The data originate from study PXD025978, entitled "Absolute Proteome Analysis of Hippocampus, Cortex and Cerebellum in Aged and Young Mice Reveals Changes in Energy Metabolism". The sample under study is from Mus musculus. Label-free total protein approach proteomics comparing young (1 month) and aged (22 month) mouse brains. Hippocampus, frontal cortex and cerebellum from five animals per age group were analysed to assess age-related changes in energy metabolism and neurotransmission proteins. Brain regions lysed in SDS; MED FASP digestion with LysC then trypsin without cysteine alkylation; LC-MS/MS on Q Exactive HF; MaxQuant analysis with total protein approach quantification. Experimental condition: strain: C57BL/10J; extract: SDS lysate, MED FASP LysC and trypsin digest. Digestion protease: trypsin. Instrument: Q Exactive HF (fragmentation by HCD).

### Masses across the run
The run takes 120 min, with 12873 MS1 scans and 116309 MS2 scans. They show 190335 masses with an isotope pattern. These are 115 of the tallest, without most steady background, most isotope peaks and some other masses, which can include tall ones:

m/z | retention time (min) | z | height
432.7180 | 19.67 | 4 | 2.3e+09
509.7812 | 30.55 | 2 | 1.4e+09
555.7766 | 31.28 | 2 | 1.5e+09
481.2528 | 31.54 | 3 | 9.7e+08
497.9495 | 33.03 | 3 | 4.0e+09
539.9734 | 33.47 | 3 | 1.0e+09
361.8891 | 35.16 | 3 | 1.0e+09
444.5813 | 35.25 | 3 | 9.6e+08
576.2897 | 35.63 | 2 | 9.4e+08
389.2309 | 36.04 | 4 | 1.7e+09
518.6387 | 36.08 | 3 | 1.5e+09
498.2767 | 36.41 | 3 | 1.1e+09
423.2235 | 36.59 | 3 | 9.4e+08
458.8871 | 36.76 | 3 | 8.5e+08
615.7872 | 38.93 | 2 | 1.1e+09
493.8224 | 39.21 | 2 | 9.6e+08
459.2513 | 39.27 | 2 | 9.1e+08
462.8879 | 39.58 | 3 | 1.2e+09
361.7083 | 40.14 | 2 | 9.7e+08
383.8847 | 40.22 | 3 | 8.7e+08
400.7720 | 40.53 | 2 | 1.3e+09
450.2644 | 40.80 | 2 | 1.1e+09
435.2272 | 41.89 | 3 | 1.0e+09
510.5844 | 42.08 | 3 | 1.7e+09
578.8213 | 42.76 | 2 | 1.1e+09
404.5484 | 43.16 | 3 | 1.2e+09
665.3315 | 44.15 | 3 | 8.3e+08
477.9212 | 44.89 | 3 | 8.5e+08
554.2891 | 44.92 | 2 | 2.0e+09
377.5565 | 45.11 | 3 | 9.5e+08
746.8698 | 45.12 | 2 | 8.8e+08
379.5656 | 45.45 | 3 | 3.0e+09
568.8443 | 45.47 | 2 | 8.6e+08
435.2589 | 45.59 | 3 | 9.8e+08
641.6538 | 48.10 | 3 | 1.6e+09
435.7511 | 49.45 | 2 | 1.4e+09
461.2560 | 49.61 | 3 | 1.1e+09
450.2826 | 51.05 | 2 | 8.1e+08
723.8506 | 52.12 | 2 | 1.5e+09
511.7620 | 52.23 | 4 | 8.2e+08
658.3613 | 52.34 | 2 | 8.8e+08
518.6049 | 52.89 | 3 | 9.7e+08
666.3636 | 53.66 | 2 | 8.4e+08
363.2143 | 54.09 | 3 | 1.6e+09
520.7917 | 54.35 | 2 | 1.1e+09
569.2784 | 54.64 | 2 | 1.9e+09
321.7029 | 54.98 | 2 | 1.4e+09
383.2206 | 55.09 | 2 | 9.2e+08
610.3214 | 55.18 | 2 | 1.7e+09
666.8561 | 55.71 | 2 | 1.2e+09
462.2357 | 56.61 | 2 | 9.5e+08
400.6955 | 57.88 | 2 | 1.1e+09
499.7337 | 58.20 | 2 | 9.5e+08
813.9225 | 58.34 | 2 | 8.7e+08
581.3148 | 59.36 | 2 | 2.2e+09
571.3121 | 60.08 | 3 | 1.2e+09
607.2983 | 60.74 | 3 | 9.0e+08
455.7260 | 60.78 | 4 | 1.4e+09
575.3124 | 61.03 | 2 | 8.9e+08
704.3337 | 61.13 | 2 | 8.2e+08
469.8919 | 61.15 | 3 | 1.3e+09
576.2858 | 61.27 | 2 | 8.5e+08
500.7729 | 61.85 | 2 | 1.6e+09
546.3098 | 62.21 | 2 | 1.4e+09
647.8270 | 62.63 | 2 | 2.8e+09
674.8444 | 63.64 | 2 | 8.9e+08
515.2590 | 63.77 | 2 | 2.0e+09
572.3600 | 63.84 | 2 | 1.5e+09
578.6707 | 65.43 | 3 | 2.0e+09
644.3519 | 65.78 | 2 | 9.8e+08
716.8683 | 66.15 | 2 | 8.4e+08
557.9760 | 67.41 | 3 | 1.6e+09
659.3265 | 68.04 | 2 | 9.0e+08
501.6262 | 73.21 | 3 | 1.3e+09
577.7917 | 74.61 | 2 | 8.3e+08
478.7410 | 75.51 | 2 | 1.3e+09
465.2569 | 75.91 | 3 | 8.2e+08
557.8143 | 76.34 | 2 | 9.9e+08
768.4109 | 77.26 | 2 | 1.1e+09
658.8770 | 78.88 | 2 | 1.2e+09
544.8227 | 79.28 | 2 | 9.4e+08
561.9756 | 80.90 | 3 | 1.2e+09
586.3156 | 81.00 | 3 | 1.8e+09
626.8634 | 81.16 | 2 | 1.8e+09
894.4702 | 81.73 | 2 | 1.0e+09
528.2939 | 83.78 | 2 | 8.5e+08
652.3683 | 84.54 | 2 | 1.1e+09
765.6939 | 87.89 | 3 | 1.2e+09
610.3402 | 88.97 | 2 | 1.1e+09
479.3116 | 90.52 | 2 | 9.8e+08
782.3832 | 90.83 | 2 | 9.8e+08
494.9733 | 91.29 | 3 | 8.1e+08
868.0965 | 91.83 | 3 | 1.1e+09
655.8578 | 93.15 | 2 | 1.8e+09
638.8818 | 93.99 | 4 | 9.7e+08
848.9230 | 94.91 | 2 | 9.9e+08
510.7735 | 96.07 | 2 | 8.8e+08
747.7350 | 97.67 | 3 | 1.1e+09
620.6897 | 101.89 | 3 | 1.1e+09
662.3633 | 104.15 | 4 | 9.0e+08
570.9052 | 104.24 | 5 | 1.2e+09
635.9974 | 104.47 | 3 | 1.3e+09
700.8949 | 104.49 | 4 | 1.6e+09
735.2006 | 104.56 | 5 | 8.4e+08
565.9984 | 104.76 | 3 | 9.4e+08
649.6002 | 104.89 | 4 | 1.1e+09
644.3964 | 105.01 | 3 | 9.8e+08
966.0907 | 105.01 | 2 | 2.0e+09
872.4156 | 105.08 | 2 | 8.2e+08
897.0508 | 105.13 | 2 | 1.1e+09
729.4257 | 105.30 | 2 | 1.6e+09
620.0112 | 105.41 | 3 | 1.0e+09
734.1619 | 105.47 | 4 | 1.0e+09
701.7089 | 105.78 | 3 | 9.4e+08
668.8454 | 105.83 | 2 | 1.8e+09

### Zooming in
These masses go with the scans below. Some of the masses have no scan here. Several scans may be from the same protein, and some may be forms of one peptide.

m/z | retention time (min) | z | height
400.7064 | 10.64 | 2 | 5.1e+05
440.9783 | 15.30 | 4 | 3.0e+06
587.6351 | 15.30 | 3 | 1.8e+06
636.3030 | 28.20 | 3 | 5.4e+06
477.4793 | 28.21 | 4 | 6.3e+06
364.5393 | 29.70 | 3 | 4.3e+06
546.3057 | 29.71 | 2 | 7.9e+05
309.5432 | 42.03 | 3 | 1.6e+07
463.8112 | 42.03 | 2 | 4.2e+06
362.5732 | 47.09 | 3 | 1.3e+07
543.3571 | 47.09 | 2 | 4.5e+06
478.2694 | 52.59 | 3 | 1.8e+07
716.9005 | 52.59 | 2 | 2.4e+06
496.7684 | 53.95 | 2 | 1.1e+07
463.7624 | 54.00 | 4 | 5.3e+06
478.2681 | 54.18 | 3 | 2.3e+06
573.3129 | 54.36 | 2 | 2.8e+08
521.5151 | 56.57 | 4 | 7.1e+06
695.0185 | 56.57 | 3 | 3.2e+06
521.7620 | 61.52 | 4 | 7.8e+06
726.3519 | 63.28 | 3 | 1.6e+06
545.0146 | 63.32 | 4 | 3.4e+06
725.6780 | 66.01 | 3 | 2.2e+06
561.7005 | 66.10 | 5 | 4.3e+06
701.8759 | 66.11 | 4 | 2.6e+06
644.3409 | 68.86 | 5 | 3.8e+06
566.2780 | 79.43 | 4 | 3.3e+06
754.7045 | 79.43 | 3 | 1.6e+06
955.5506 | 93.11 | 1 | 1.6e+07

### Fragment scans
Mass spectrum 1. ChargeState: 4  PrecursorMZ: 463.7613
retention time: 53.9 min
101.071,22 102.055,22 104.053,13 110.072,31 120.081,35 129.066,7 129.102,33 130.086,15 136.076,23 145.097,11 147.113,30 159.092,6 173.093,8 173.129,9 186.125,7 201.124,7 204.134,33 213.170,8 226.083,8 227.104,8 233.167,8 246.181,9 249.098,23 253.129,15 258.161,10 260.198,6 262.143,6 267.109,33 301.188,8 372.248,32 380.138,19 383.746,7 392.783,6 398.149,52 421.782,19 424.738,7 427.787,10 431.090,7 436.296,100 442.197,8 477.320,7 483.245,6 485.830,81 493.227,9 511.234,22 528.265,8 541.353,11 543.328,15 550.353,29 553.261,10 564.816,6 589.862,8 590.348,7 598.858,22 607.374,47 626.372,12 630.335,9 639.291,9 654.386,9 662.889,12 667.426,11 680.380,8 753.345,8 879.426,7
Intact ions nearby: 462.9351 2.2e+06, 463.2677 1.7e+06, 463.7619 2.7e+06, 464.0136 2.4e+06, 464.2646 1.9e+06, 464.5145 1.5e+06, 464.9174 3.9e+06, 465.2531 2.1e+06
Labelled peaks: 147.113 (y1+) | 246.181 (y2+) | 392.783 (y6++) | 436.296 (y7++) | 485.830 (y8++) | 550.353 (y9++) | 607.374 (y10++) | 267.109 (b2+) | 398.149 (b3+) | 511.234 (b4+) | 639.291 (b5+) | 129.102 (y1-H2O+) | 130.086 (y1-NH3+) | 541.353 (y4-NH3+) | 427.787 (y7-NH3++) | 477.320 (y8-NH3++) | 598.858 (y10-NH3++) | 662.889 (y11-NH3++) | 249.098 (b2-H2O+) | 380.138 (b3-H2O+) | 493.227 (b4-H2O+) | 102.055 (a1+) | 173.129 (SI-CO internal) | 201.124 (SI internal) | 101.071 (Q immonium) | 104.053 (M immonium) | 110.072 (H immonium)
What it could be:
* EHMIQNEVSILRRVK (99%)
Source protein: Serine/threonine-protein kinase DCLK1 (Dclk1, Q9JLM8)

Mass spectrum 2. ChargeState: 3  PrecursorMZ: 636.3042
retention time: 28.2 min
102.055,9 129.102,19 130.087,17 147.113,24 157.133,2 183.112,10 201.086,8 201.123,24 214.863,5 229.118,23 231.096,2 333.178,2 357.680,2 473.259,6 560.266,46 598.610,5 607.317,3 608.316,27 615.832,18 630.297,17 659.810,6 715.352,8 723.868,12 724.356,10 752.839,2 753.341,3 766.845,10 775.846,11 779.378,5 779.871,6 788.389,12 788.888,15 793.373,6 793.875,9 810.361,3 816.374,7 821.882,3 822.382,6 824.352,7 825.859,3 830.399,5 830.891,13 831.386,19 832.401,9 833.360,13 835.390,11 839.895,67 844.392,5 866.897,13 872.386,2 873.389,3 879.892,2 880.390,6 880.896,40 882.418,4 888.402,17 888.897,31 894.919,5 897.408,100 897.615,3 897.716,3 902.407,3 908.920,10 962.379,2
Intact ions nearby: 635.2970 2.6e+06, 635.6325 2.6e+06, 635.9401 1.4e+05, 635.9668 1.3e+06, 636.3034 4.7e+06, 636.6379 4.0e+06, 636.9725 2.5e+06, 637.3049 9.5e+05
Labelled peaks: 147.113 (y1+) | 333.178 (y3+) | 473.259 (y8++) | 615.832 (y10++) | 723.868 (y12++) | 788.389 (y13++) | 839.895 (y14++) | 560.266 (y14+++) | 897.408 (y15++) | 598.610 (y15+++) | 229.118 (b2+) | 962.379 (b8+) | 659.810 (b11++) | 816.374 (b14++) | 880.896 (b15++) | 129.102 (y1-H2O+) | 130.087 (y1-NH3+) | 607.317 (y10-NH3++) | 715.352 (y12-NH3++) | 779.378 (y13-H2O++) | 779.871 (y13-NH3++) | 830.891 (y14-H2O++) | 831.386 (y14-NH3++) | 888.402 (y15-H2O++) | 888.897 (y15-NH3++) | 872.386 (b15-NH3++) | 201.123 (a2+) | 630.297 (precursor-H2O+++) | 231.096 (ET internal) | 102.055 (E immonium) | 788.888 (y13++ 13C)
What it could be:
* LDCETDREISRQQGEK (99%)
Source protein: Ras-related protein Rab-12 (Rab12, P35283)

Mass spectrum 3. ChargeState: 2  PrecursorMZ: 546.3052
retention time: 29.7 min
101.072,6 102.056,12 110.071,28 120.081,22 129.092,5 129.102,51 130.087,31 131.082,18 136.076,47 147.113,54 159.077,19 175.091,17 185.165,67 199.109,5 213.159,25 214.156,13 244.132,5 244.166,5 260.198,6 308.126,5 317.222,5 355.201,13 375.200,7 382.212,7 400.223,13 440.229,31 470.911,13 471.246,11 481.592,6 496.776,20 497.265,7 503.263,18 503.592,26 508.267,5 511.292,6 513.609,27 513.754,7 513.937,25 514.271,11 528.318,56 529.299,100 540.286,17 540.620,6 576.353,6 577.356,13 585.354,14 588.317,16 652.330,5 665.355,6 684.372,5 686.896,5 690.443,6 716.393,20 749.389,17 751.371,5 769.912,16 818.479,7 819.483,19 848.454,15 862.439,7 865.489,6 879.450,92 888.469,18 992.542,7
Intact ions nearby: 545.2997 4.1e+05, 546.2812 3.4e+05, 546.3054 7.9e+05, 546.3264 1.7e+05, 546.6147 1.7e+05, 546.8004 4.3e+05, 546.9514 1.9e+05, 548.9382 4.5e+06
Labelled peaks: 147.113 (y1+) | 244.166 (y2+) | 585.354 (y5+) | 716.393 (y6+) | 879.450 (y7+) | 440.229 (y7++) | 992.542 (y8+) | 496.776 (y8++) | 213.159 (b2+) | 848.454 (b7+) | 129.102 (y1-H2O+) | 130.087 (y1-NH3+) | 862.439 (y7-NH3+) | 185.165 (a2+) | 136.076 (Y immonium)
What it could be:
* VIYMARNPK (99%)
Source protein: Sulfotransferase 4A1 (Sult4a1, P63046)

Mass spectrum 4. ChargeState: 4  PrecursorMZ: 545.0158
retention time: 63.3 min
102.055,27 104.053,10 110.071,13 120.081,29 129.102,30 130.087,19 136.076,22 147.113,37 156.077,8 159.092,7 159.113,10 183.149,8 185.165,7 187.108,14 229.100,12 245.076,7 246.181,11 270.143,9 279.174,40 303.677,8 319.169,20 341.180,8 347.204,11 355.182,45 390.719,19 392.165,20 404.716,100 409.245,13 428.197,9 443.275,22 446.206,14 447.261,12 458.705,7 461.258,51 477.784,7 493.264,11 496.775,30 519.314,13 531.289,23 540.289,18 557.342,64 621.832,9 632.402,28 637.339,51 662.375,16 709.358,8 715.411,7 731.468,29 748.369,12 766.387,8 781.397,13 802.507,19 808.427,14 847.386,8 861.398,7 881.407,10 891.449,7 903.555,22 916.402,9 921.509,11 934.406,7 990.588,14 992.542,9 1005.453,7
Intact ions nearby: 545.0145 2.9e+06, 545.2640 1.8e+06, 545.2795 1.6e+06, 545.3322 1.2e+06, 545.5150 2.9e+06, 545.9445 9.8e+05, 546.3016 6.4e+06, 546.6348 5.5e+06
Labelled peaks: 147.113 (y1+) | 246.181 (y2+) | 409.245 (y3+) | 540.289 (y4+) | 637.339 (y5+) | 319.169 (y5++) | 766.387 (y6+) | 881.407 (y7+) | 493.264 (b4+) | 303.677 (b5++) | 709.358 (b6+) | 355.182 (b6++) | 808.427 (b7+) | 404.716 (b7++) | 270.143 (b7+++) | 921.509 (b8+) | 461.258 (b8++) | 992.542 (b9+) | 496.775 (b9++) | 129.102 (y1-H2O+) | 130.087 (y1-NH3+) | 748.369 (y6-H2O+) | 531.289 (b10-H2O++) | 229.100 (PM internal) | 245.076 (DE internal) | 392.165 (PMY internal) | 102.055 (E immonium) | 104.053 (M immonium) | 110.071 (H immonium) | 136.076 (Y immonium)
What it could be:
* RQAHLCVLASNCDEPMYVK (99%)
Source protein: Small ribosomal subunit protein eS12 (Rps12, P63323)
Likely interfering peptide: VSTAVLSITAK [z=2] - 187.108 (b2+) | 519.314 (y5+) | 632.402 (y6+) | 731.468 (y7+) | 802.507 (y8+) | 903.555 (y9+) | 990.588 (y10+)

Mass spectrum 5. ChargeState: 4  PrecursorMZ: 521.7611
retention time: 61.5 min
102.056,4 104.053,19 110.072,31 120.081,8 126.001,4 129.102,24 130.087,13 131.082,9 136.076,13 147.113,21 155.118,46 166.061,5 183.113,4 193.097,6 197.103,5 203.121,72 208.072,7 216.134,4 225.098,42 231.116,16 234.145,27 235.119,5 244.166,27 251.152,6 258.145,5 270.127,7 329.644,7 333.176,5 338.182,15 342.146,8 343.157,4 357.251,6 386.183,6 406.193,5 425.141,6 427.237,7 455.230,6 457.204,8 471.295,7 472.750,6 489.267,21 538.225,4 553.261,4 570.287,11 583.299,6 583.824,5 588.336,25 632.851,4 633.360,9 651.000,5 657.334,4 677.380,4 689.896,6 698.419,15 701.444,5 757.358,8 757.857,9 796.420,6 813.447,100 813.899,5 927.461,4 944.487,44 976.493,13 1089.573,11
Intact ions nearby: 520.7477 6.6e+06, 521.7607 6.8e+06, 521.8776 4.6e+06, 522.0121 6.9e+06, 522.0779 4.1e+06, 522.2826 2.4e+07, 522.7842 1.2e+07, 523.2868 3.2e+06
Labelled peaks: 147.113 (y1+) | 234.145 (y2+) | 406.193 (y4+) | 329.644 (y6++) | 386.183 (y7++) | 225.098 (b2+) | 338.182 (b3+) | 657.334 (b11++) | 129.102 (y1-H2O+) | 130.087 (y1-NH3+) | 216.134 (y2-H2O+) | 197.103 (a2+) | 425.141 (HN(+0.98)GD internal) | 677.380 (PYRFL internal) | 110.072 (H immonium) | 120.081 (F immonium) | 136.076 (Y immonium)
What it could be:
* SHLPYRFLPSDLHN(+0.98)GDSK (85%)
* none of these (15%)
Source protein: Sulfotransferase 4A1 (Sult4a1, P63046)

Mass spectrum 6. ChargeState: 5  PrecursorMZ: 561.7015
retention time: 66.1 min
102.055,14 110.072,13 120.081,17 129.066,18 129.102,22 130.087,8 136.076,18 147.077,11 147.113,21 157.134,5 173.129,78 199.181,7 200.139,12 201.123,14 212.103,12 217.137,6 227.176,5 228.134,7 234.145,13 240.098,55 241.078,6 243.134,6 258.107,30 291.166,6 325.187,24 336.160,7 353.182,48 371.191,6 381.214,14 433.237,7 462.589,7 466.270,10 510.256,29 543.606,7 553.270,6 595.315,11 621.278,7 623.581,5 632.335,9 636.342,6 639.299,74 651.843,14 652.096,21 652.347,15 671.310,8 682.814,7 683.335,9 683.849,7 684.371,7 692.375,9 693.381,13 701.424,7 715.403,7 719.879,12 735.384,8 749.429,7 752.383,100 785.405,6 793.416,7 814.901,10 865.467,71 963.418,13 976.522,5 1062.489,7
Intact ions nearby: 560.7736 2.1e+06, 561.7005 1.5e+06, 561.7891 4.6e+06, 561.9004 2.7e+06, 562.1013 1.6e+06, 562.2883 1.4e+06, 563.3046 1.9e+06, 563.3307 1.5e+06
Labelled peaks: 147.113 (y1+) | 234.145 (y2+) | 291.166 (y3+) | 671.310 (y6+) | 336.160 (y6++) | 963.418 (y8+) | 1062.489 (y9+) | 814.901 (y14++) | 543.606 (y14+++) | 201.123 (b2+) | 129.102 (y1-H2O+) | 130.087 (y1-NH3+) | 693.381 (b12-NH3++) | 173.129 (a2+) | 102.055 (E immonium) | 110.072 (H immonium) | 136.076 (Y immonium)
What it could be:
* SLNIVHRDIKPENLLVYEHQDGSK (90%)
Source protein: Serine/threonine-protein kinase DCLK1 (Dclk1, Q9JLM8)

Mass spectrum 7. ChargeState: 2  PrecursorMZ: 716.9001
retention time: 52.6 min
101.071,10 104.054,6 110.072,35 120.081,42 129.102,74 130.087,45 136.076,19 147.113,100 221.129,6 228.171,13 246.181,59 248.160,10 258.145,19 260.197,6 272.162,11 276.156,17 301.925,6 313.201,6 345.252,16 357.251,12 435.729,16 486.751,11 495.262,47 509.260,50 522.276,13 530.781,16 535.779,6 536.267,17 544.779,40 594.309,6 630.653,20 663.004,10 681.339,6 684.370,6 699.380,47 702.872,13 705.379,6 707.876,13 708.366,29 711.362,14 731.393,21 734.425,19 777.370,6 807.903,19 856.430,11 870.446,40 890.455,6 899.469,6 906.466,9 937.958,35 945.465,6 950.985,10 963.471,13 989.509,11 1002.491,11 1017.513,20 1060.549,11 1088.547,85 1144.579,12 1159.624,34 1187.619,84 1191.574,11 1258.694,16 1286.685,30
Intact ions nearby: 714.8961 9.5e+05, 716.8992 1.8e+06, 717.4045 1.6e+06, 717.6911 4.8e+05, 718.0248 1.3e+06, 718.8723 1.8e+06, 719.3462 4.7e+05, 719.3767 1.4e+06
Labelled peaks: 147.113 (y1+) | 246.181 (y2+) | 345.252 (y3+) | 734.425 (y7+) | 906.466 (y9+) | 313.201 (b3+) | 699.380 (b7+) | 870.446 (b9+) | 435.729 (b9++) | 1017.513 (b10+) | 509.260 (b10++) | 1088.547 (b11+) | 544.779 (b11++) | 1187.619 (b12+) | 594.309 (b12++) | 1286.685 (b13+) | 130.087 (y1-NH3+) | 228.171 (y2-H2O+) | 1258.694 (y12-H2O+) | 535.779 (b11-H2O++) | 536.267 (b11-NH3++) | 129.102 (a2+) | 1060.549 (a11+) | 1159.624 (a12+) | 272.162 (TIG internal) | 120.081 (F immonium)
What it could be:
* VGRTIGDGNFAVVK (99%)
Source protein: Serine/threonine-protein kinase DCLK1 (Dclk1, Q9JLM8)

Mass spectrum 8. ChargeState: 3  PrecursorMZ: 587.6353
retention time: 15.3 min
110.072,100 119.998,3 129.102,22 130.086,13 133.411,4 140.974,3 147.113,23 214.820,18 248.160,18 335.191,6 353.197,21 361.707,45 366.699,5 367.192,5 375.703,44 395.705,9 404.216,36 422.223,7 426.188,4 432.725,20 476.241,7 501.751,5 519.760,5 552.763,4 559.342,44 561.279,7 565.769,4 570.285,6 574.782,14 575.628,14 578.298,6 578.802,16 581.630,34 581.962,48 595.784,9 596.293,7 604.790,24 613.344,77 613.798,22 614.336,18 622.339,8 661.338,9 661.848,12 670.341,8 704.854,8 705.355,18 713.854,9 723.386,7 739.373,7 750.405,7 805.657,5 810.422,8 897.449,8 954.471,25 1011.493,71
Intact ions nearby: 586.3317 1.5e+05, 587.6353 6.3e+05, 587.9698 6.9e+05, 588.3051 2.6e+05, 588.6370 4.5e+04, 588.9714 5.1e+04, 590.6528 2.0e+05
Labelled peaks: 147.113 (y1+) | 248.160 (y2+) | 335.191 (y3+) | 422.223 (y4+) | 622.339 (y6+) | 723.386 (y7+) | 810.422 (y8+) | 897.449 (y9+) | 954.471 (y10+) | 1011.493 (y11+) | 574.782 (y12++) | 613.344 (b5+) | 750.405 (b6+) | 375.703 (b6++) | 404.216 (b7++) | 432.725 (b8++) | 476.241 (b9++) | 519.760 (b10++) | 570.285 (b11++) | 613.798 (b12++) | 670.341 (b13++) | 713.854 (b14++) | 129.102 (y1-H2O+) | 130.086 (y1-NH3+) | 353.197 (y7-H2O++) | 565.769 (y12-H2O++) | 366.699 (b6-H2O++) | 367.192 (b6-NH3++) | 395.705 (b7-NH3++) | 561.279 (b11-H2O++) | 604.790 (b12-H2O++) | 661.338 (b13-H2O++) | 704.854 (b14-H2O++) | 581.630 (precursor-H2O+++) | 581.962 (precursor-NH3+++) | 110.072 (H immonium)
What it could be:
* QRISQHGGSSTSLSSTK (98%)
Source protein: Serine/threonine-protein kinase DCLK1 (Dclk1, Q9JLM8)

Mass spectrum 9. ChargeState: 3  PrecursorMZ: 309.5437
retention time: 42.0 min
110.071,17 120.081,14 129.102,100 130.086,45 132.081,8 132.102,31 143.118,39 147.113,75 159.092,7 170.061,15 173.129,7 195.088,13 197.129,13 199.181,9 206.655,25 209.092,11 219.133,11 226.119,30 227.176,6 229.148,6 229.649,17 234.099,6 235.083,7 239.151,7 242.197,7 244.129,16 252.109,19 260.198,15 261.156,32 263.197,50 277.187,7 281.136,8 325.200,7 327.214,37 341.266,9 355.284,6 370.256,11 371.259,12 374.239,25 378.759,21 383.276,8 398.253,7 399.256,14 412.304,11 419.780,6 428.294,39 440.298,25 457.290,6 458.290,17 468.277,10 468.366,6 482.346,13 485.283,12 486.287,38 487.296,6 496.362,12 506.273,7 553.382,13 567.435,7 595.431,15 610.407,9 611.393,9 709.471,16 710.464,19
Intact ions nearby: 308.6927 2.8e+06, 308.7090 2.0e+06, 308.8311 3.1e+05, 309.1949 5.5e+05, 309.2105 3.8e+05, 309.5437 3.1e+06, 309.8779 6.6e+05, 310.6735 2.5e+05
Labelled peaks: 147.113 (y1+) | 261.156 (y2+) | 374.239 (y3+) | 378.759 (y6++) | 428.294 (y7++) | 327.214 (b3+) | 440.298 (b4+) | 553.382 (b5+) | 129.102 (y1-H2O+) | 130.086 (y1-NH3+) | 244.129 (y2-NH3+) | 419.780 (y7-NH3++) | 143.118 (a2+) | 412.304 (a4+) | 383.276 (RIL internal) | 482.346 (VRIL internal) | 496.362 (RILL internal)
What it could be:
* AVRILLNK (99%)
Source protein: Serine/threonine-protein kinase DCLK1 (Dclk1, Q9JLM8) (or a close relative)

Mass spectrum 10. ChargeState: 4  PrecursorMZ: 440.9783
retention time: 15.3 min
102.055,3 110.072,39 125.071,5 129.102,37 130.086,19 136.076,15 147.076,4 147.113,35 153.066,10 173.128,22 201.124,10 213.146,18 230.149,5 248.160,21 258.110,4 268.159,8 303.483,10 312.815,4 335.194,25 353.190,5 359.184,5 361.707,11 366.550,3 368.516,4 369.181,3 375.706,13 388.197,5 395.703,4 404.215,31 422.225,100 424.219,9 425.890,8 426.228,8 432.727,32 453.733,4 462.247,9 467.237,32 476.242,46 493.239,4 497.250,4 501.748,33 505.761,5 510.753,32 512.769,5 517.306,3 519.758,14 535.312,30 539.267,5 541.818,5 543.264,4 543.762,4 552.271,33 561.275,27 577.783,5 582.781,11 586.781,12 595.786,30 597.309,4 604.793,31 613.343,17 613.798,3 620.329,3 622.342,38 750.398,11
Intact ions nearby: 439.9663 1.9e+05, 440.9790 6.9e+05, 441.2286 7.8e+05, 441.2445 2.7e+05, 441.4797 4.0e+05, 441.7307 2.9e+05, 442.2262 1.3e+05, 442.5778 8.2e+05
Same neutral mass as scan 8, in a different charge state and at about the same time. Recurring here: that scan's b9++, b10++, b12++, y1+, y2+, y3+, y4+ and y6+.
Labelled peaks: 147.113 (y1+) | 248.160 (y2+) | 335.194 (y3+) | 422.225 (y4+) | 535.312 (y5+) | 268.159 (y5++) | 622.342 (y6+) | 613.343 (b5+) | 750.398 (b6+) | 375.706 (b6++) | 404.215 (b7++) | 432.727 (b8++) | 476.242 (b9++) | 519.758 (b10++) | 613.798 (b12++) | 129.102 (y1-H2O+) | 130.086 (y1-NH3+) | 230.149 (y2-H2O+) | 353.190 (y7-H2O++) | 497.250 (y11-H2O++) | 395.703 (b7-NH3++) | 467.237 (b9-H2O++) | 510.753 (b10-H2O++) | 561.275 (b11-H2O++) | 604.793 (b12-H2O++) | 173.128 (IS-CO internal) | 201.124 (IS internal) | 110.072 (H immonium)
What it could be:
* QRISQHGGSSTSLSSTK (99%)
Source protein: Serine/threonine-protein kinase DCLK1 (Dclk1, Q9JLM8)

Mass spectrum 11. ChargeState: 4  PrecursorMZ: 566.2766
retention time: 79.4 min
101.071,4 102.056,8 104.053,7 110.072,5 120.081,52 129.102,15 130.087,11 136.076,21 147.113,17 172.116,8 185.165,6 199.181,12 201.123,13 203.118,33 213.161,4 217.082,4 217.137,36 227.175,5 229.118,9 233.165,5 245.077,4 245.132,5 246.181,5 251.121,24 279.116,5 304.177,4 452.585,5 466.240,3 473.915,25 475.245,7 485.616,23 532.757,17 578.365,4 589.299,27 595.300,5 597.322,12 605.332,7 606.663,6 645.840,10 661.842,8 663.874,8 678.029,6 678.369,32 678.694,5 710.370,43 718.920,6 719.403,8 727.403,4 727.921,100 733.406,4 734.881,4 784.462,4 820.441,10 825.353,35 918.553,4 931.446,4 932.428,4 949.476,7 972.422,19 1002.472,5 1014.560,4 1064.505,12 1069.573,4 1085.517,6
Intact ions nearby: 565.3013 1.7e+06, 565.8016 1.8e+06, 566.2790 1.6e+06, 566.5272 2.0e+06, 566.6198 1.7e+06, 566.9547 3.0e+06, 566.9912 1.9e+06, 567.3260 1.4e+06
Labelled peaks: 147.113 (y1+) | 246.181 (y2+) | 733.406 (y6+) | 820.441 (y7+) | 949.476 (y8+) | 475.245 (y8++) | 1064.505 (y9+) | 532.757 (y9++) | 589.299 (y10++) | 645.840 (y11++) | 304.177 (b2+) | 595.300 (b4+) | 825.353 (b6+) | 972.422 (b7+) | 129.102 (y1-H2O+) | 130.087 (y1-NH3+) | 466.240 (y8-H2O++) | 710.370 (y12-H2O++) | 101.071 (Q immonium) | 102.056 (E immonium) | 120.081 (F immonium) | 136.076 (Y immonium)
What it could be:
* FRYQDDFLLDESECRVVK (99%)
Source protein: Serine/threonine-protein kinase DCLK1 (Dclk1, Q9JLM8)

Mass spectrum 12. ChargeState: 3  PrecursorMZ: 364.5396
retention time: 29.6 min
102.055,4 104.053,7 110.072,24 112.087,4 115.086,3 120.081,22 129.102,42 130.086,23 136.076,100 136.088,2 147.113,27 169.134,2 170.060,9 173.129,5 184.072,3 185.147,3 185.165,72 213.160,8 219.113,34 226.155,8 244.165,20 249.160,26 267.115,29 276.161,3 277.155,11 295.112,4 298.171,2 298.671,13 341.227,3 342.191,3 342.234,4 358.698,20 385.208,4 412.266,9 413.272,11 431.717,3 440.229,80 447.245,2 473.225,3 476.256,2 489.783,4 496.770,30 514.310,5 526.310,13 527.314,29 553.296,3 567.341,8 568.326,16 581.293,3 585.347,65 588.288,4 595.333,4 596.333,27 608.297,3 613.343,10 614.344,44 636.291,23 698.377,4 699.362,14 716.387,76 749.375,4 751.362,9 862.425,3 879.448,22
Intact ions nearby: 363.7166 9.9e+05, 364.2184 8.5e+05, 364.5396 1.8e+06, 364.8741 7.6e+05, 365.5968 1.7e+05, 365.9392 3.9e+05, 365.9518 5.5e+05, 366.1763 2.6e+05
Same neutral mass as scan 3, at another charge and at about the same time. Recurring here: scan 3's b2+, y1+, y2+, y5+, y6+, y7+, y7++ and y8++.
Labelled peaks: 147.113 (y1+) | 244.165 (y2+) | 514.310 (y4+) | 585.347 (y5+) | 716.387 (y6+) | 358.698 (y6++) | 879.448 (y7+) | 440.229 (y7++) | 496.770 (y8++) | 213.160 (b2+) | 129.102 (y1-H2O+) | 130.086 (y1-NH3+) | 226.155 (y2-H2O+) | 699.362 (y6-NH3+) | 862.425 (y7-NH3+) | 431.717 (y7-NH3++) | 185.165 (a2+) | 249.160 (IY-CO internal) | 267.115 (YM-CO internal) | 277.155 (IY internal) | 295.112 (YM internal) | 342.191 (ARN internal) | 104.053 (M immonium) | 112.087 (R-NH3 immonium) | 136.076 (Y immonium)
What it could be:
* VIYMARNPK (99%)
Source protein: Sulfotransferase 4A1 (Sult4a1, P63046)

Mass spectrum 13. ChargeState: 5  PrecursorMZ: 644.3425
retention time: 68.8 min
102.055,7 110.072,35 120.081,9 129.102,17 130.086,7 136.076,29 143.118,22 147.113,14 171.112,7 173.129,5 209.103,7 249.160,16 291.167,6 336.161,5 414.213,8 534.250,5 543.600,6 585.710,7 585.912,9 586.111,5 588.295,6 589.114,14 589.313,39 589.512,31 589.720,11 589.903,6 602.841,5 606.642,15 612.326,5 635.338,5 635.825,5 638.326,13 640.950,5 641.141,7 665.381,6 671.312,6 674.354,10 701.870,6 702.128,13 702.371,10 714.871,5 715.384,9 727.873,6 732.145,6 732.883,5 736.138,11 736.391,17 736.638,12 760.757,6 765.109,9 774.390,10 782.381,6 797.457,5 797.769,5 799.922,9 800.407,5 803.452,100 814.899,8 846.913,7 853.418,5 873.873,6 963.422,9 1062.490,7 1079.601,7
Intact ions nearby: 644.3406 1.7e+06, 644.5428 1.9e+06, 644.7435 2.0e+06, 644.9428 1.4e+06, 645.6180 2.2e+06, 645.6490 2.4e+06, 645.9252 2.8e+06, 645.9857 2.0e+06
Against scan 6, the neutral mass is about 413.20 Da heavier. Recurring here: that scan's y1+, y3+, y6+, y6++, y8+, y9+, y14++ and y14+++.
Labelled peaks: 147.113 (y1+) | 291.167 (y3+) | 534.250 (y5+) | 671.312 (y6+) | 336.161 (y6++) | 963.422 (y8+) | 1062.490 (y9+) | 588.295 (y10++) | 814.899 (y14++) | 543.600 (y14+++) | 589.114 (y25^5) | 414.213 (b3+) | 129.102 (y1-H2O+) | 130.086 (y1-NH3+) | 635.825 (y11-H2O++) | 249.160 (a2+) | 102.055 (E immonium) | 110.072 (H immonium) | 136.076 (Y immonium) | 589.313 (y25^5 13C) | 589.512 (y25^5 13C2)
What it could be:
* YLHSLNIVHRDIKPENLLVYEHQDGSK (90%)
Source protein: Serine/threonine-protein kinase DCLK1 (Dclk1, Q9JLM8)

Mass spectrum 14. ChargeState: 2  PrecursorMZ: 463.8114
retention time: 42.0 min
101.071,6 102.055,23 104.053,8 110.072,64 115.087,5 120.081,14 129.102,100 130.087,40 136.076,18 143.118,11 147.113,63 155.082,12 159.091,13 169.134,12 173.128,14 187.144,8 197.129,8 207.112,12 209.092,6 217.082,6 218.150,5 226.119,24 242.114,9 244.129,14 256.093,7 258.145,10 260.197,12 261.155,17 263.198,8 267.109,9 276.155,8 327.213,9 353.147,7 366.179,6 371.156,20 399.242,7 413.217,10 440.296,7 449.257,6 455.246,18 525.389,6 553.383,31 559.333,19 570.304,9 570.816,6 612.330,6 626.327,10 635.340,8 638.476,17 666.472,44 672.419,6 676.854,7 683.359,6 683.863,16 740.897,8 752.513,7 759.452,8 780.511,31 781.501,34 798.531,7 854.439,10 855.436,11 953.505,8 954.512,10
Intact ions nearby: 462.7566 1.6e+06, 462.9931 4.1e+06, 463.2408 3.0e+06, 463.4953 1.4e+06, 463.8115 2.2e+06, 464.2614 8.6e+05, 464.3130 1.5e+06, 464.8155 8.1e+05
The same neutral mass as scan 9, in a different charge state and at about the same time. The peaks in common include that scan's b3+, b4+, b5+, y1+ and y2+.
Labelled peaks: 147.113 (y1+) | 261.155 (y2+) | 327.213 (b3+) | 440.296 (b4+) | 553.383 (b5+) | 666.472 (b6+) | 780.511 (b7+) | 129.102 (y1-H2O+) | 130.087 (y1-NH3+) | 244.129 (y2-NH3+) | 143.118 (a2+) | 525.389 (a5+) | 638.476 (a6+) | 752.513 (a7+)
What it could be:
* AVRILLNK (99%)
Source protein: Serine/threonine-protein kinase DCLK1 (Dclk1, Q9JLM8) (or a close relative)

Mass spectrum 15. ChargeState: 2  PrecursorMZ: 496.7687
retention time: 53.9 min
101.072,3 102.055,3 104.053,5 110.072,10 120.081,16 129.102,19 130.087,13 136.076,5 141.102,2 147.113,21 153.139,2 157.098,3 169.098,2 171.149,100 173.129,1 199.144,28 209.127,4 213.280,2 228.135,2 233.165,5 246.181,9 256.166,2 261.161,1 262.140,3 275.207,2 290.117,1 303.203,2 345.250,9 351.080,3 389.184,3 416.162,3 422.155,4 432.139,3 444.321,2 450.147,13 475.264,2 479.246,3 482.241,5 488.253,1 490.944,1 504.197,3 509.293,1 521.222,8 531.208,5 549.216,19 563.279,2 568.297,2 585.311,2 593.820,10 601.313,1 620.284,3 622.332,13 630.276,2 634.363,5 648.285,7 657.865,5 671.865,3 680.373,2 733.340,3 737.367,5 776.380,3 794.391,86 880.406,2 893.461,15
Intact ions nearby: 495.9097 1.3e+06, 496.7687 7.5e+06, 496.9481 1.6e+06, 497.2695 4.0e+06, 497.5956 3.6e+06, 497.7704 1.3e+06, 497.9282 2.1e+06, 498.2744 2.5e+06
Labelled peaks: 147.113 (y1+) | 246.181 (y2+) | 345.250 (y3+) | 444.321 (y4+) | 634.363 (y6+) | 737.367 (y7+) | 794.391 (y8+) | 893.461 (y9+) | 199.144 (b2+) | 256.166 (b3+) | 549.216 (b6+) | 648.285 (b7+) | 129.102 (y1-H2O+) | 130.087 (y1-NH3+) | 776.380 (y8-H2O+) | 389.184 (y8-NH3++) | 531.208 (b6-H2O+) | 630.276 (b7-H2O+) | 171.149 (a2+) | 521.222 (a6+) | 488.253 (precursor-NH3++) | 157.098 (VG internal) | 290.117 (SCV internal) | 351.080 (GCSC internal)
What it could be:
* VVGCSCVVVK (99%)
Source protein: Small ribosomal subunit protein eS12 (Rps12, P63323)

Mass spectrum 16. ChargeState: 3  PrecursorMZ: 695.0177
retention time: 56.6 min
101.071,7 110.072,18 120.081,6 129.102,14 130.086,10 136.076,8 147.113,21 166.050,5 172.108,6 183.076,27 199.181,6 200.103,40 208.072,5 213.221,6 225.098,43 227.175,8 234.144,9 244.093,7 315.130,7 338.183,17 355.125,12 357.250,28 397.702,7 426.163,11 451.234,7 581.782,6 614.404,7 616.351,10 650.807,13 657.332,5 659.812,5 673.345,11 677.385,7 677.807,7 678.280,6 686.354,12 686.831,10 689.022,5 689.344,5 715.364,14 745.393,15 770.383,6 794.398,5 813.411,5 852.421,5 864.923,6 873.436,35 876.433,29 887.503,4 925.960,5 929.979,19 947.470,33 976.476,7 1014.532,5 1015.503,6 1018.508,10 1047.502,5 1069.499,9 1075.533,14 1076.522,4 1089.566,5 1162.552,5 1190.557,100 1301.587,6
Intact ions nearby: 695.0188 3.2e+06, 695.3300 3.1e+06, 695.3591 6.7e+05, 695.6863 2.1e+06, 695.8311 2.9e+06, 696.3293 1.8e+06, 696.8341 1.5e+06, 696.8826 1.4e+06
Against scan 5, this peptide measures about 0.98 Da lighter. The peaks in common include scan 5's b2+, b3+, b11++, y1+ and y2+.
Labelled peaks: 147.113 (y1+) | 234.144 (y2+) | 770.383 (y7+) | 1069.499 (y10+) | 873.436 (y15++) | 929.979 (y16++) | 225.098 (b2+) | 338.183 (b3+) | 451.234 (b7++) | 1014.532 (b8+) | 657.332 (b11++) | 129.102 (y1-H2O+) | 130.086 (y1-NH3+) | 864.923 (y15-NH3++) | 689.022 (precursor-H2O+++) | 689.344 (precursor-NH3+++) | 110.072 (H immonium) | 120.081 (F immonium) | 136.076 (Y immonium)
What it could be:
* SHLPYRFLPSDLHNGDSK (90%)
Source protein: Sulfotransferase 4A1 (Sult4a1, P63046)

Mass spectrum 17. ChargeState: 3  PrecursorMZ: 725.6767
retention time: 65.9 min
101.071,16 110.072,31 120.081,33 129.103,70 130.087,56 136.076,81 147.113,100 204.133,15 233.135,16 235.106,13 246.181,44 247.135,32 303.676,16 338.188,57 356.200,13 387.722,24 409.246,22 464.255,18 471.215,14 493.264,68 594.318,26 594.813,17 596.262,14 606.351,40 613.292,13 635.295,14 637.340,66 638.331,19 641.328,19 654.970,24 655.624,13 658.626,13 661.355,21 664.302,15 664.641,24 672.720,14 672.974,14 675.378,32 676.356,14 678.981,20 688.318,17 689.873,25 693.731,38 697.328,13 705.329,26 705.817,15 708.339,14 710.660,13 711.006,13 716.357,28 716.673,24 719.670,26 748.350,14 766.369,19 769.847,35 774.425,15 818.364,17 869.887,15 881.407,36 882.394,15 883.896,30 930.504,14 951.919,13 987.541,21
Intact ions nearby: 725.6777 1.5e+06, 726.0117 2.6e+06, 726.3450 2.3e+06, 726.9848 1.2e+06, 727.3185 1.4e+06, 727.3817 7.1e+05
Labelled peaks: 147.113 (y1+) | 246.181 (y2+) | 409.246 (y3+) | 356.200 (b3+) | 493.264 (b4+) | 247.135 (b4++) | 606.351 (b5+) | 303.676 (b5++) | 697.328 (b13++) | 883.896 (b16++) | 129.103 (y1-H2O+) | 130.087 (y1-NH3+) | 688.318 (b13-H2O++) | 719.670 (precursor-H2O+++) | 101.071 (Q immonium) | 110.072 (H immonium) | 136.076 (Y immonium)
What it could be:
* RQAHLCVLASNCD(-18.01)EPM(+15.99)YVK (20%)
* RQAHLCVLAS(-18.01)NCDEPM(+15.99)YVK (5%)
* none of these (75%)
Localization is not certain.
Source protein: Small ribosomal subunit protein eS12 (Rps12, P63323), if the peptide is right

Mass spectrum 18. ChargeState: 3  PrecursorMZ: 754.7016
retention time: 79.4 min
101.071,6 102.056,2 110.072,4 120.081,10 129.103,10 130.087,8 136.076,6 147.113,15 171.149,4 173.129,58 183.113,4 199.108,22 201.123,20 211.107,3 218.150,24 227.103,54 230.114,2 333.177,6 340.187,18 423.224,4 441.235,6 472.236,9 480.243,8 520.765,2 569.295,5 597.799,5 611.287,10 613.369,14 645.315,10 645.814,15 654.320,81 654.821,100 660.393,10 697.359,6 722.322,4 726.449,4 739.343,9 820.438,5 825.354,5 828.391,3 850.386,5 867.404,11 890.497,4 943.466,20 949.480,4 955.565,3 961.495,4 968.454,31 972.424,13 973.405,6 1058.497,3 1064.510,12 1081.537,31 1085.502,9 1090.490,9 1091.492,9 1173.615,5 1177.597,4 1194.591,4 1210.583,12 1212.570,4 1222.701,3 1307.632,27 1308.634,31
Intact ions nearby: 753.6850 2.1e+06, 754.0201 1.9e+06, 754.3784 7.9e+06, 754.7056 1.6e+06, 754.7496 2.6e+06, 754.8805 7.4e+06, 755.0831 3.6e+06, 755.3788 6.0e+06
Same neutral mass as scan 11, at another charge and at about the same time. Recurring here: that scan's b6+, b7+, y1+, y7+, y8+ and y9+.
Labelled peaks: 147.113 (y1+) | 173.129 (y3++) | 820.438 (y7+) | 949.480 (y8+) | 1064.510 (y9+) | 1177.597 (y10+) | 825.354 (b6+) | 972.424 (b7+) | 1085.502 (b8+) | 1058.497 (b17++) | 129.103 (y1-H2O+) | 130.087 (y1-NH3+) | 101.071 (Q immonium) | 102.056 (E immonium) | 120.081 (F immonium) | 136.076 (Y immonium)
What it could be:
* FRYQDDFLLDESECRVVK (90%)
Source protein: Serine/threonine-protein kinase DCLK1 (Dclk1, Q9JLM8)

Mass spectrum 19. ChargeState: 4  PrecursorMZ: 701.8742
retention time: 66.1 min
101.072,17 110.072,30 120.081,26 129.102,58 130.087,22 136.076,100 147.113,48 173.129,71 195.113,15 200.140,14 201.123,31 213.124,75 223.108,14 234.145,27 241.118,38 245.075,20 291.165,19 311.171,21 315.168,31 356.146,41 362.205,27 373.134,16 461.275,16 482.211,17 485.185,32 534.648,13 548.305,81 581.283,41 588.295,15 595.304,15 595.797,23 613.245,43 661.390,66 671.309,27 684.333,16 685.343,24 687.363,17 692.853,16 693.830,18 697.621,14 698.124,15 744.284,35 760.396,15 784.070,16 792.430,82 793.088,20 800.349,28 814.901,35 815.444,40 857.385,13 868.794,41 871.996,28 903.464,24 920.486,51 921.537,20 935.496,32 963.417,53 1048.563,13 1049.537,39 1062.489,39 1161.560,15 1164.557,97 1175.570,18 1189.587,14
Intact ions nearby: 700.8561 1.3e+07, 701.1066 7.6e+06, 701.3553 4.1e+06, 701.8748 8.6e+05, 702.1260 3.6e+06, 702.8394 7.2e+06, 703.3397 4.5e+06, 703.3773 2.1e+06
Same neutral mass as scan 6, at another charge and at about the same time. Recurring here: that scan's b2+, y1+, y2+, y3+, y6+, y8+, y9+ and y14++.
Labelled peaks: 147.113 (y1+) | 234.145 (y2+) | 291.165 (y3+) | 671.309 (y6+) | 800.349 (y7+) | 963.417 (y8+) | 482.211 (y8++) | 1062.489 (y9+) | 1175.570 (y10+) | 588.295 (y10++) | 814.901 (y14++) | 793.088 (y20+++) | 868.794 (y22+++) | 201.123 (b2+) | 315.168 (b3+) | 935.496 (b8+) | 815.444 (b14++) | 871.996 (b15++) | 921.537 (b16++) | 129.102 (y1-H2O+) | 130.087 (y1-NH3+) | 692.853 (y12-H2O++) | 173.129 (a2+) | 697.621 (precursor-NH3++++) | 101.072 (Q immonium) | 110.072 (H immonium) | 136.076 (Y immonium)
What it could be:
* SLNIVHRDIKPENLLVYEHQDGSK (99%)
Source protein: Serine/threonine-protein kinase DCLK1 (Dclk1, Q9JLM8)

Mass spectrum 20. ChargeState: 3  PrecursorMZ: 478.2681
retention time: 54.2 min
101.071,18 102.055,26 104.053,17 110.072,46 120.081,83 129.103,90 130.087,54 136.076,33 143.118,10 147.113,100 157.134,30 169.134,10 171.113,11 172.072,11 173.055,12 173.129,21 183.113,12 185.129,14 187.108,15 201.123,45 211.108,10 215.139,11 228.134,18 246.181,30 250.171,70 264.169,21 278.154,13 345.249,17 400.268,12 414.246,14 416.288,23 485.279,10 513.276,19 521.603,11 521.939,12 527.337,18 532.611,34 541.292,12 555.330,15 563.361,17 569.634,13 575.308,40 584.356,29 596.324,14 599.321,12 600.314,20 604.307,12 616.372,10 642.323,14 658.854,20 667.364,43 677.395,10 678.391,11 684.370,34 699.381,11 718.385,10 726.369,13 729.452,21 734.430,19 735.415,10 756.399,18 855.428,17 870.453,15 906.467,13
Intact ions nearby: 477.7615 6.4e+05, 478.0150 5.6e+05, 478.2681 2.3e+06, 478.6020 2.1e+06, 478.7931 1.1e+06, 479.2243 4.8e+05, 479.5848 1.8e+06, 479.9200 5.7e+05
The same neutral mass as scan 7, in a different charge state, but 2 min later. Shared peaks include scan 7's b7+, b9+, y1+, y2+, y3+, y7+ and y9+.
Labelled peaks: 147.113 (y1+) | 246.181 (y2+) | 345.249 (y3+) | 173.129 (y3++) | 416.288 (y4+) | 563.361 (y5+) | 677.395 (y6+) | 734.430 (y7+) | 906.467 (y9+) | 667.364 (y13++) | 414.246 (b4+) | 527.337 (b5+) | 264.169 (b5++) | 584.356 (b6+) | 699.381 (b7+) | 756.399 (b8+) | 870.453 (b9+) | 130.087 (y1-NH3+) | 658.854 (y13-NH3++) | 129.103 (a2+) | 143.118 (IG-CO internal) | 171.113 (IG internal) | 172.072 (GN internal) | 173.055 (GD internal) | 215.139 (TI internal) | 120.081 (F immonium)
What it could be:
* VGRTIGDGNFAVVK (99%)
Source protein: Serine/threonine-protein kinase DCLK1 (Dclk1, Q9JLM8)

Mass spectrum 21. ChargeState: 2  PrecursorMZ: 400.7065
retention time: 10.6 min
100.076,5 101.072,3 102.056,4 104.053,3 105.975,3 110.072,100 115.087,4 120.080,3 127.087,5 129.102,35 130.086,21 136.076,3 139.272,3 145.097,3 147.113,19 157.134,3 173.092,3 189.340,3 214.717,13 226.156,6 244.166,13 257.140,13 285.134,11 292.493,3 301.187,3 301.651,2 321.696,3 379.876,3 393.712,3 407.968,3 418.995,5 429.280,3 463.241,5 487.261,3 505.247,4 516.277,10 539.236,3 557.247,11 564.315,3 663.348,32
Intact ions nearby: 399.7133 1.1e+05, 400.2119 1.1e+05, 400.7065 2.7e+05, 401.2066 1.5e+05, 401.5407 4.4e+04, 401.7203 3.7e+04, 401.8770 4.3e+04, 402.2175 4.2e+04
Labelled peaks: 147.113 (y1+) | 244.166 (y2+) | 301.187 (y3+) | 516.277 (y5+) | 663.348 (y6+) | 285.134 (b2+) | 557.247 (b5+) | 129.102 (y1-H2O+) | 130.086 (y1-NH3+) | 226.156 (y2-H2O+) | 539.236 (b5-H2O+) | 257.140 (a2+) | 110.072 (H immonium) | 120.080 (F immonium)
What it could be:
* HFNTGPK (98%)
Source protein: Serine/threonine-protein kinase DCLK1 (Dclk1, Q9JLM8)

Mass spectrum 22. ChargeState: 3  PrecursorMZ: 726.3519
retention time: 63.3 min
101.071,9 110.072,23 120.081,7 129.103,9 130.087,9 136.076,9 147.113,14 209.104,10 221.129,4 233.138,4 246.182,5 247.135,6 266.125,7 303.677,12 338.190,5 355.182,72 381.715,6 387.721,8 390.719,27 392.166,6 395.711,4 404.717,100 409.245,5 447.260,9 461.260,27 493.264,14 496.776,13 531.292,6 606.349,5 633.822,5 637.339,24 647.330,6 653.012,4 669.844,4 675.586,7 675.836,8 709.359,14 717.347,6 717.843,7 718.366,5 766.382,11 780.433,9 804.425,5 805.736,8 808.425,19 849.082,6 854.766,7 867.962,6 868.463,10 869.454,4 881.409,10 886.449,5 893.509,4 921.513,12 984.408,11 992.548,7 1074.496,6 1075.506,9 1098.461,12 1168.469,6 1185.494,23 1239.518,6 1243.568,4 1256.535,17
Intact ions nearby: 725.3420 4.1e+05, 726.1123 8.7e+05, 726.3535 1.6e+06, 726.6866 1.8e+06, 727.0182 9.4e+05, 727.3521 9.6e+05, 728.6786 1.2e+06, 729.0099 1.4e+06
Same neutral mass as scan 4, in a different charge state and at about the same time. Recurring here: that scan's b9+, b9++, y1+, y2+, y3+, y5+, y6+ and y7+.
Labelled peaks: 147.113 (y1+) | 246.182 (y2+) | 409.245 (y3+) | 637.339 (y5+) | 766.382 (y6+) | 881.409 (y7+) | 1098.461 (y9+) | 1185.494 (y10+) | 1256.535 (y11+) | 493.264 (b4+) | 247.135 (b4++) | 606.349 (b5+) | 303.677 (b5++) | 709.359 (b6+) | 355.182 (b6++) | 808.425 (b7+) | 404.717 (b7++) | 921.513 (b8+) | 461.260 (b8++) | 992.548 (b9+) | 496.776 (b9++) | 129.103 (y1-H2O+) | 130.087 (y1-NH3+) | 1168.469 (y10-NH3+) | 338.190 (b3-H2O+) | 395.711 (b7-H2O++) | 531.292 (b10-H2O++) | 780.433 (a7+) | 209.104 (AH internal) | 392.166 (PMY internal) | 101.071 (Q immonium) | 110.072 (H immonium) | 136.076 (Y immonium)
What it could be:
* RQAHLCVLASNCDEPMYVK (99%)
Source protein: Small ribosomal subunit protein eS12 (Rps12, P63323)

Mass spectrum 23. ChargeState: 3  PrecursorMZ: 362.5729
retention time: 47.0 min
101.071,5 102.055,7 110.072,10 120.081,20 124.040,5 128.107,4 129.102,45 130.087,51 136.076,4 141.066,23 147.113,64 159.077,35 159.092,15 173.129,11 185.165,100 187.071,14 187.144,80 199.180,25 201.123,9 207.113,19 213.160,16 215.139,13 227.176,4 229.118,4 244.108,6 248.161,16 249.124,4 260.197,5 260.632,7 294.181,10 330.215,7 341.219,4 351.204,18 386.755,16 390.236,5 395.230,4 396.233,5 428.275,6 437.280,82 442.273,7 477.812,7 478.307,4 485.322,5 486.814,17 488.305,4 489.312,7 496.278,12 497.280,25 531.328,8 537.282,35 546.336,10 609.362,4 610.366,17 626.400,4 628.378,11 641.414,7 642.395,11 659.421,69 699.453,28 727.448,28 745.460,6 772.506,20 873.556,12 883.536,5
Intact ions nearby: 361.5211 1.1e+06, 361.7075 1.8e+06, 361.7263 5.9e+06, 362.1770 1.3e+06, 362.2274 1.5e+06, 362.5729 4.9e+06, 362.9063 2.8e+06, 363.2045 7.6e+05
Labelled peaks: 147.113 (y1+) | 390.236 (y4+) | 546.336 (y5+) | 659.421 (y6+) | 330.215 (y6++) | 772.506 (y7+) | 386.755 (y7++) | 873.556 (y8+) | 437.280 (y8++) | 486.814 (y9++) | 213.160 (b2+) | 129.102 (y1-H2O+) | 130.087 (y1-NH3+) | 641.414 (y6-H2O+) | 642.395 (y6-NH3+) | 428.275 (y8-H2O++) | 477.812 (y9-H2O++) | 185.165 (a2+) | 173.129 (VT-CO internal) | 187.144 (TI-CO internal) | 199.180 (II-CO internal) | 201.123 (VT internal) | 215.139 (TI internal) | 227.176 (II internal)
What it could be:
* LVTIIRSGVK (99%)
Source protein: Serine/threonine-protein kinase DCLK1 (Dclk1, Q9JLM8) (or a close relative)

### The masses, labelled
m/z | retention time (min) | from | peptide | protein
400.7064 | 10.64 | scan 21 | HFNTGPK | Dclk1
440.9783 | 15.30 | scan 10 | QRISQHGGSSTSLSSTK | Dclk1
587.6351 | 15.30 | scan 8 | QRISQHGGSSTSLSSTK | Dclk1
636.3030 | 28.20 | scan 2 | LDCETDREISRQQGEK | Rab12
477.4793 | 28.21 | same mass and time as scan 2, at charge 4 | LDCETDREISRQQGEK | Rab12
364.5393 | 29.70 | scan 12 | VIYMARNPK | Sult4a1
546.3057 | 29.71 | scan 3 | VIYMARNPK | Sult4a1
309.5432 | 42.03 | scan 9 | AVRILLNK | Dclk1 (or a close relative)
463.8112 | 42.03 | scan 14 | AVRILLNK | Dclk1 (or a close relative)
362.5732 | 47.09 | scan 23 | LVTIIRSGVK | Dclk1 (or a close relative)
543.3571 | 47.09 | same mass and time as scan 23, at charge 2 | LVTIIRSGVK | Dclk1 (or a close relative)
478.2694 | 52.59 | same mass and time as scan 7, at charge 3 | VGRTIGDGNFAVVK | Dclk1
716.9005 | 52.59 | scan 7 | VGRTIGDGNFAVVK | Dclk1
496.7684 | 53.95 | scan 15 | VVGCSCVVVK | Rps12
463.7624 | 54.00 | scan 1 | EHMIQNEVSILRRVK | Dclk1
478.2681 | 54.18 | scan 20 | VGRTIGDGNFAVVK | Dclk1
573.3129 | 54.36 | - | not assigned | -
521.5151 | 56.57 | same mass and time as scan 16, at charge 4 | SHLPYRFLPSDLHNGDSK | Sult4a1
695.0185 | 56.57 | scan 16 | SHLPYRFLPSDLHNGDSK | Sult4a1
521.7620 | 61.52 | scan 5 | SHLPYRFLPSDLHN(+0.98)GDSK | Sult4a1
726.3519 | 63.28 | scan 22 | RQAHLCVLASNCDEPMYVK | Rps12
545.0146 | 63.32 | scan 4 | RQAHLCVLASNCDEPMYVK | Rps12
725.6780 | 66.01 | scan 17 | RQAHLCVLASNCD(-18.01)EPM(+15.99)YVK (only a guess) | Rps12, if the peptide is right
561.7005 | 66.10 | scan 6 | SLNIVHRDIKPENLLVYEHQDGSK | Dclk1
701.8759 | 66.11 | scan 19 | SLNIVHRDIKPENLLVYEHQDGSK | Dclk1
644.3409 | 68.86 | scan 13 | YLHSLNIVHRDIKPENLLVYEHQDGSK | Dclk1
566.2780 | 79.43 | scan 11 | FRYQDDFLLDESECRVVK | Dclk1
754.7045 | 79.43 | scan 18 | FRYQDDFLLDESECRVVK | Dclk1
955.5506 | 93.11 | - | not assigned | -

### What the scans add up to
- Scans 1, 6, 7, 8, 9, 10, 11, 13, 14, 18, 19, 20, 21 and 23: 9 peptides of Serine/threonine-protein kinase DCLK1 (Dclk1, Q9JLM8). These scans cover residues 187-196, 200-207, 263-280, 344-360, 408-421, 446-460, 517-543 and 684-690 of its 756 residues. 2 of the peptides could also come from a close relative.
- Scans 3, 5, 12 and 16: 2 peptides of Sulfotransferase 4A1 (Sult4a1, P63046). These scans cover residues 110-136 of its 284 residues.
- Scans 4, 15 and 22: 2 peptides of Small ribosomal subunit protein eS12 (Rps12, P63323). These scans cover residues 45-63 and 103-112 of its 132 residues. Scan 17 may belong here too.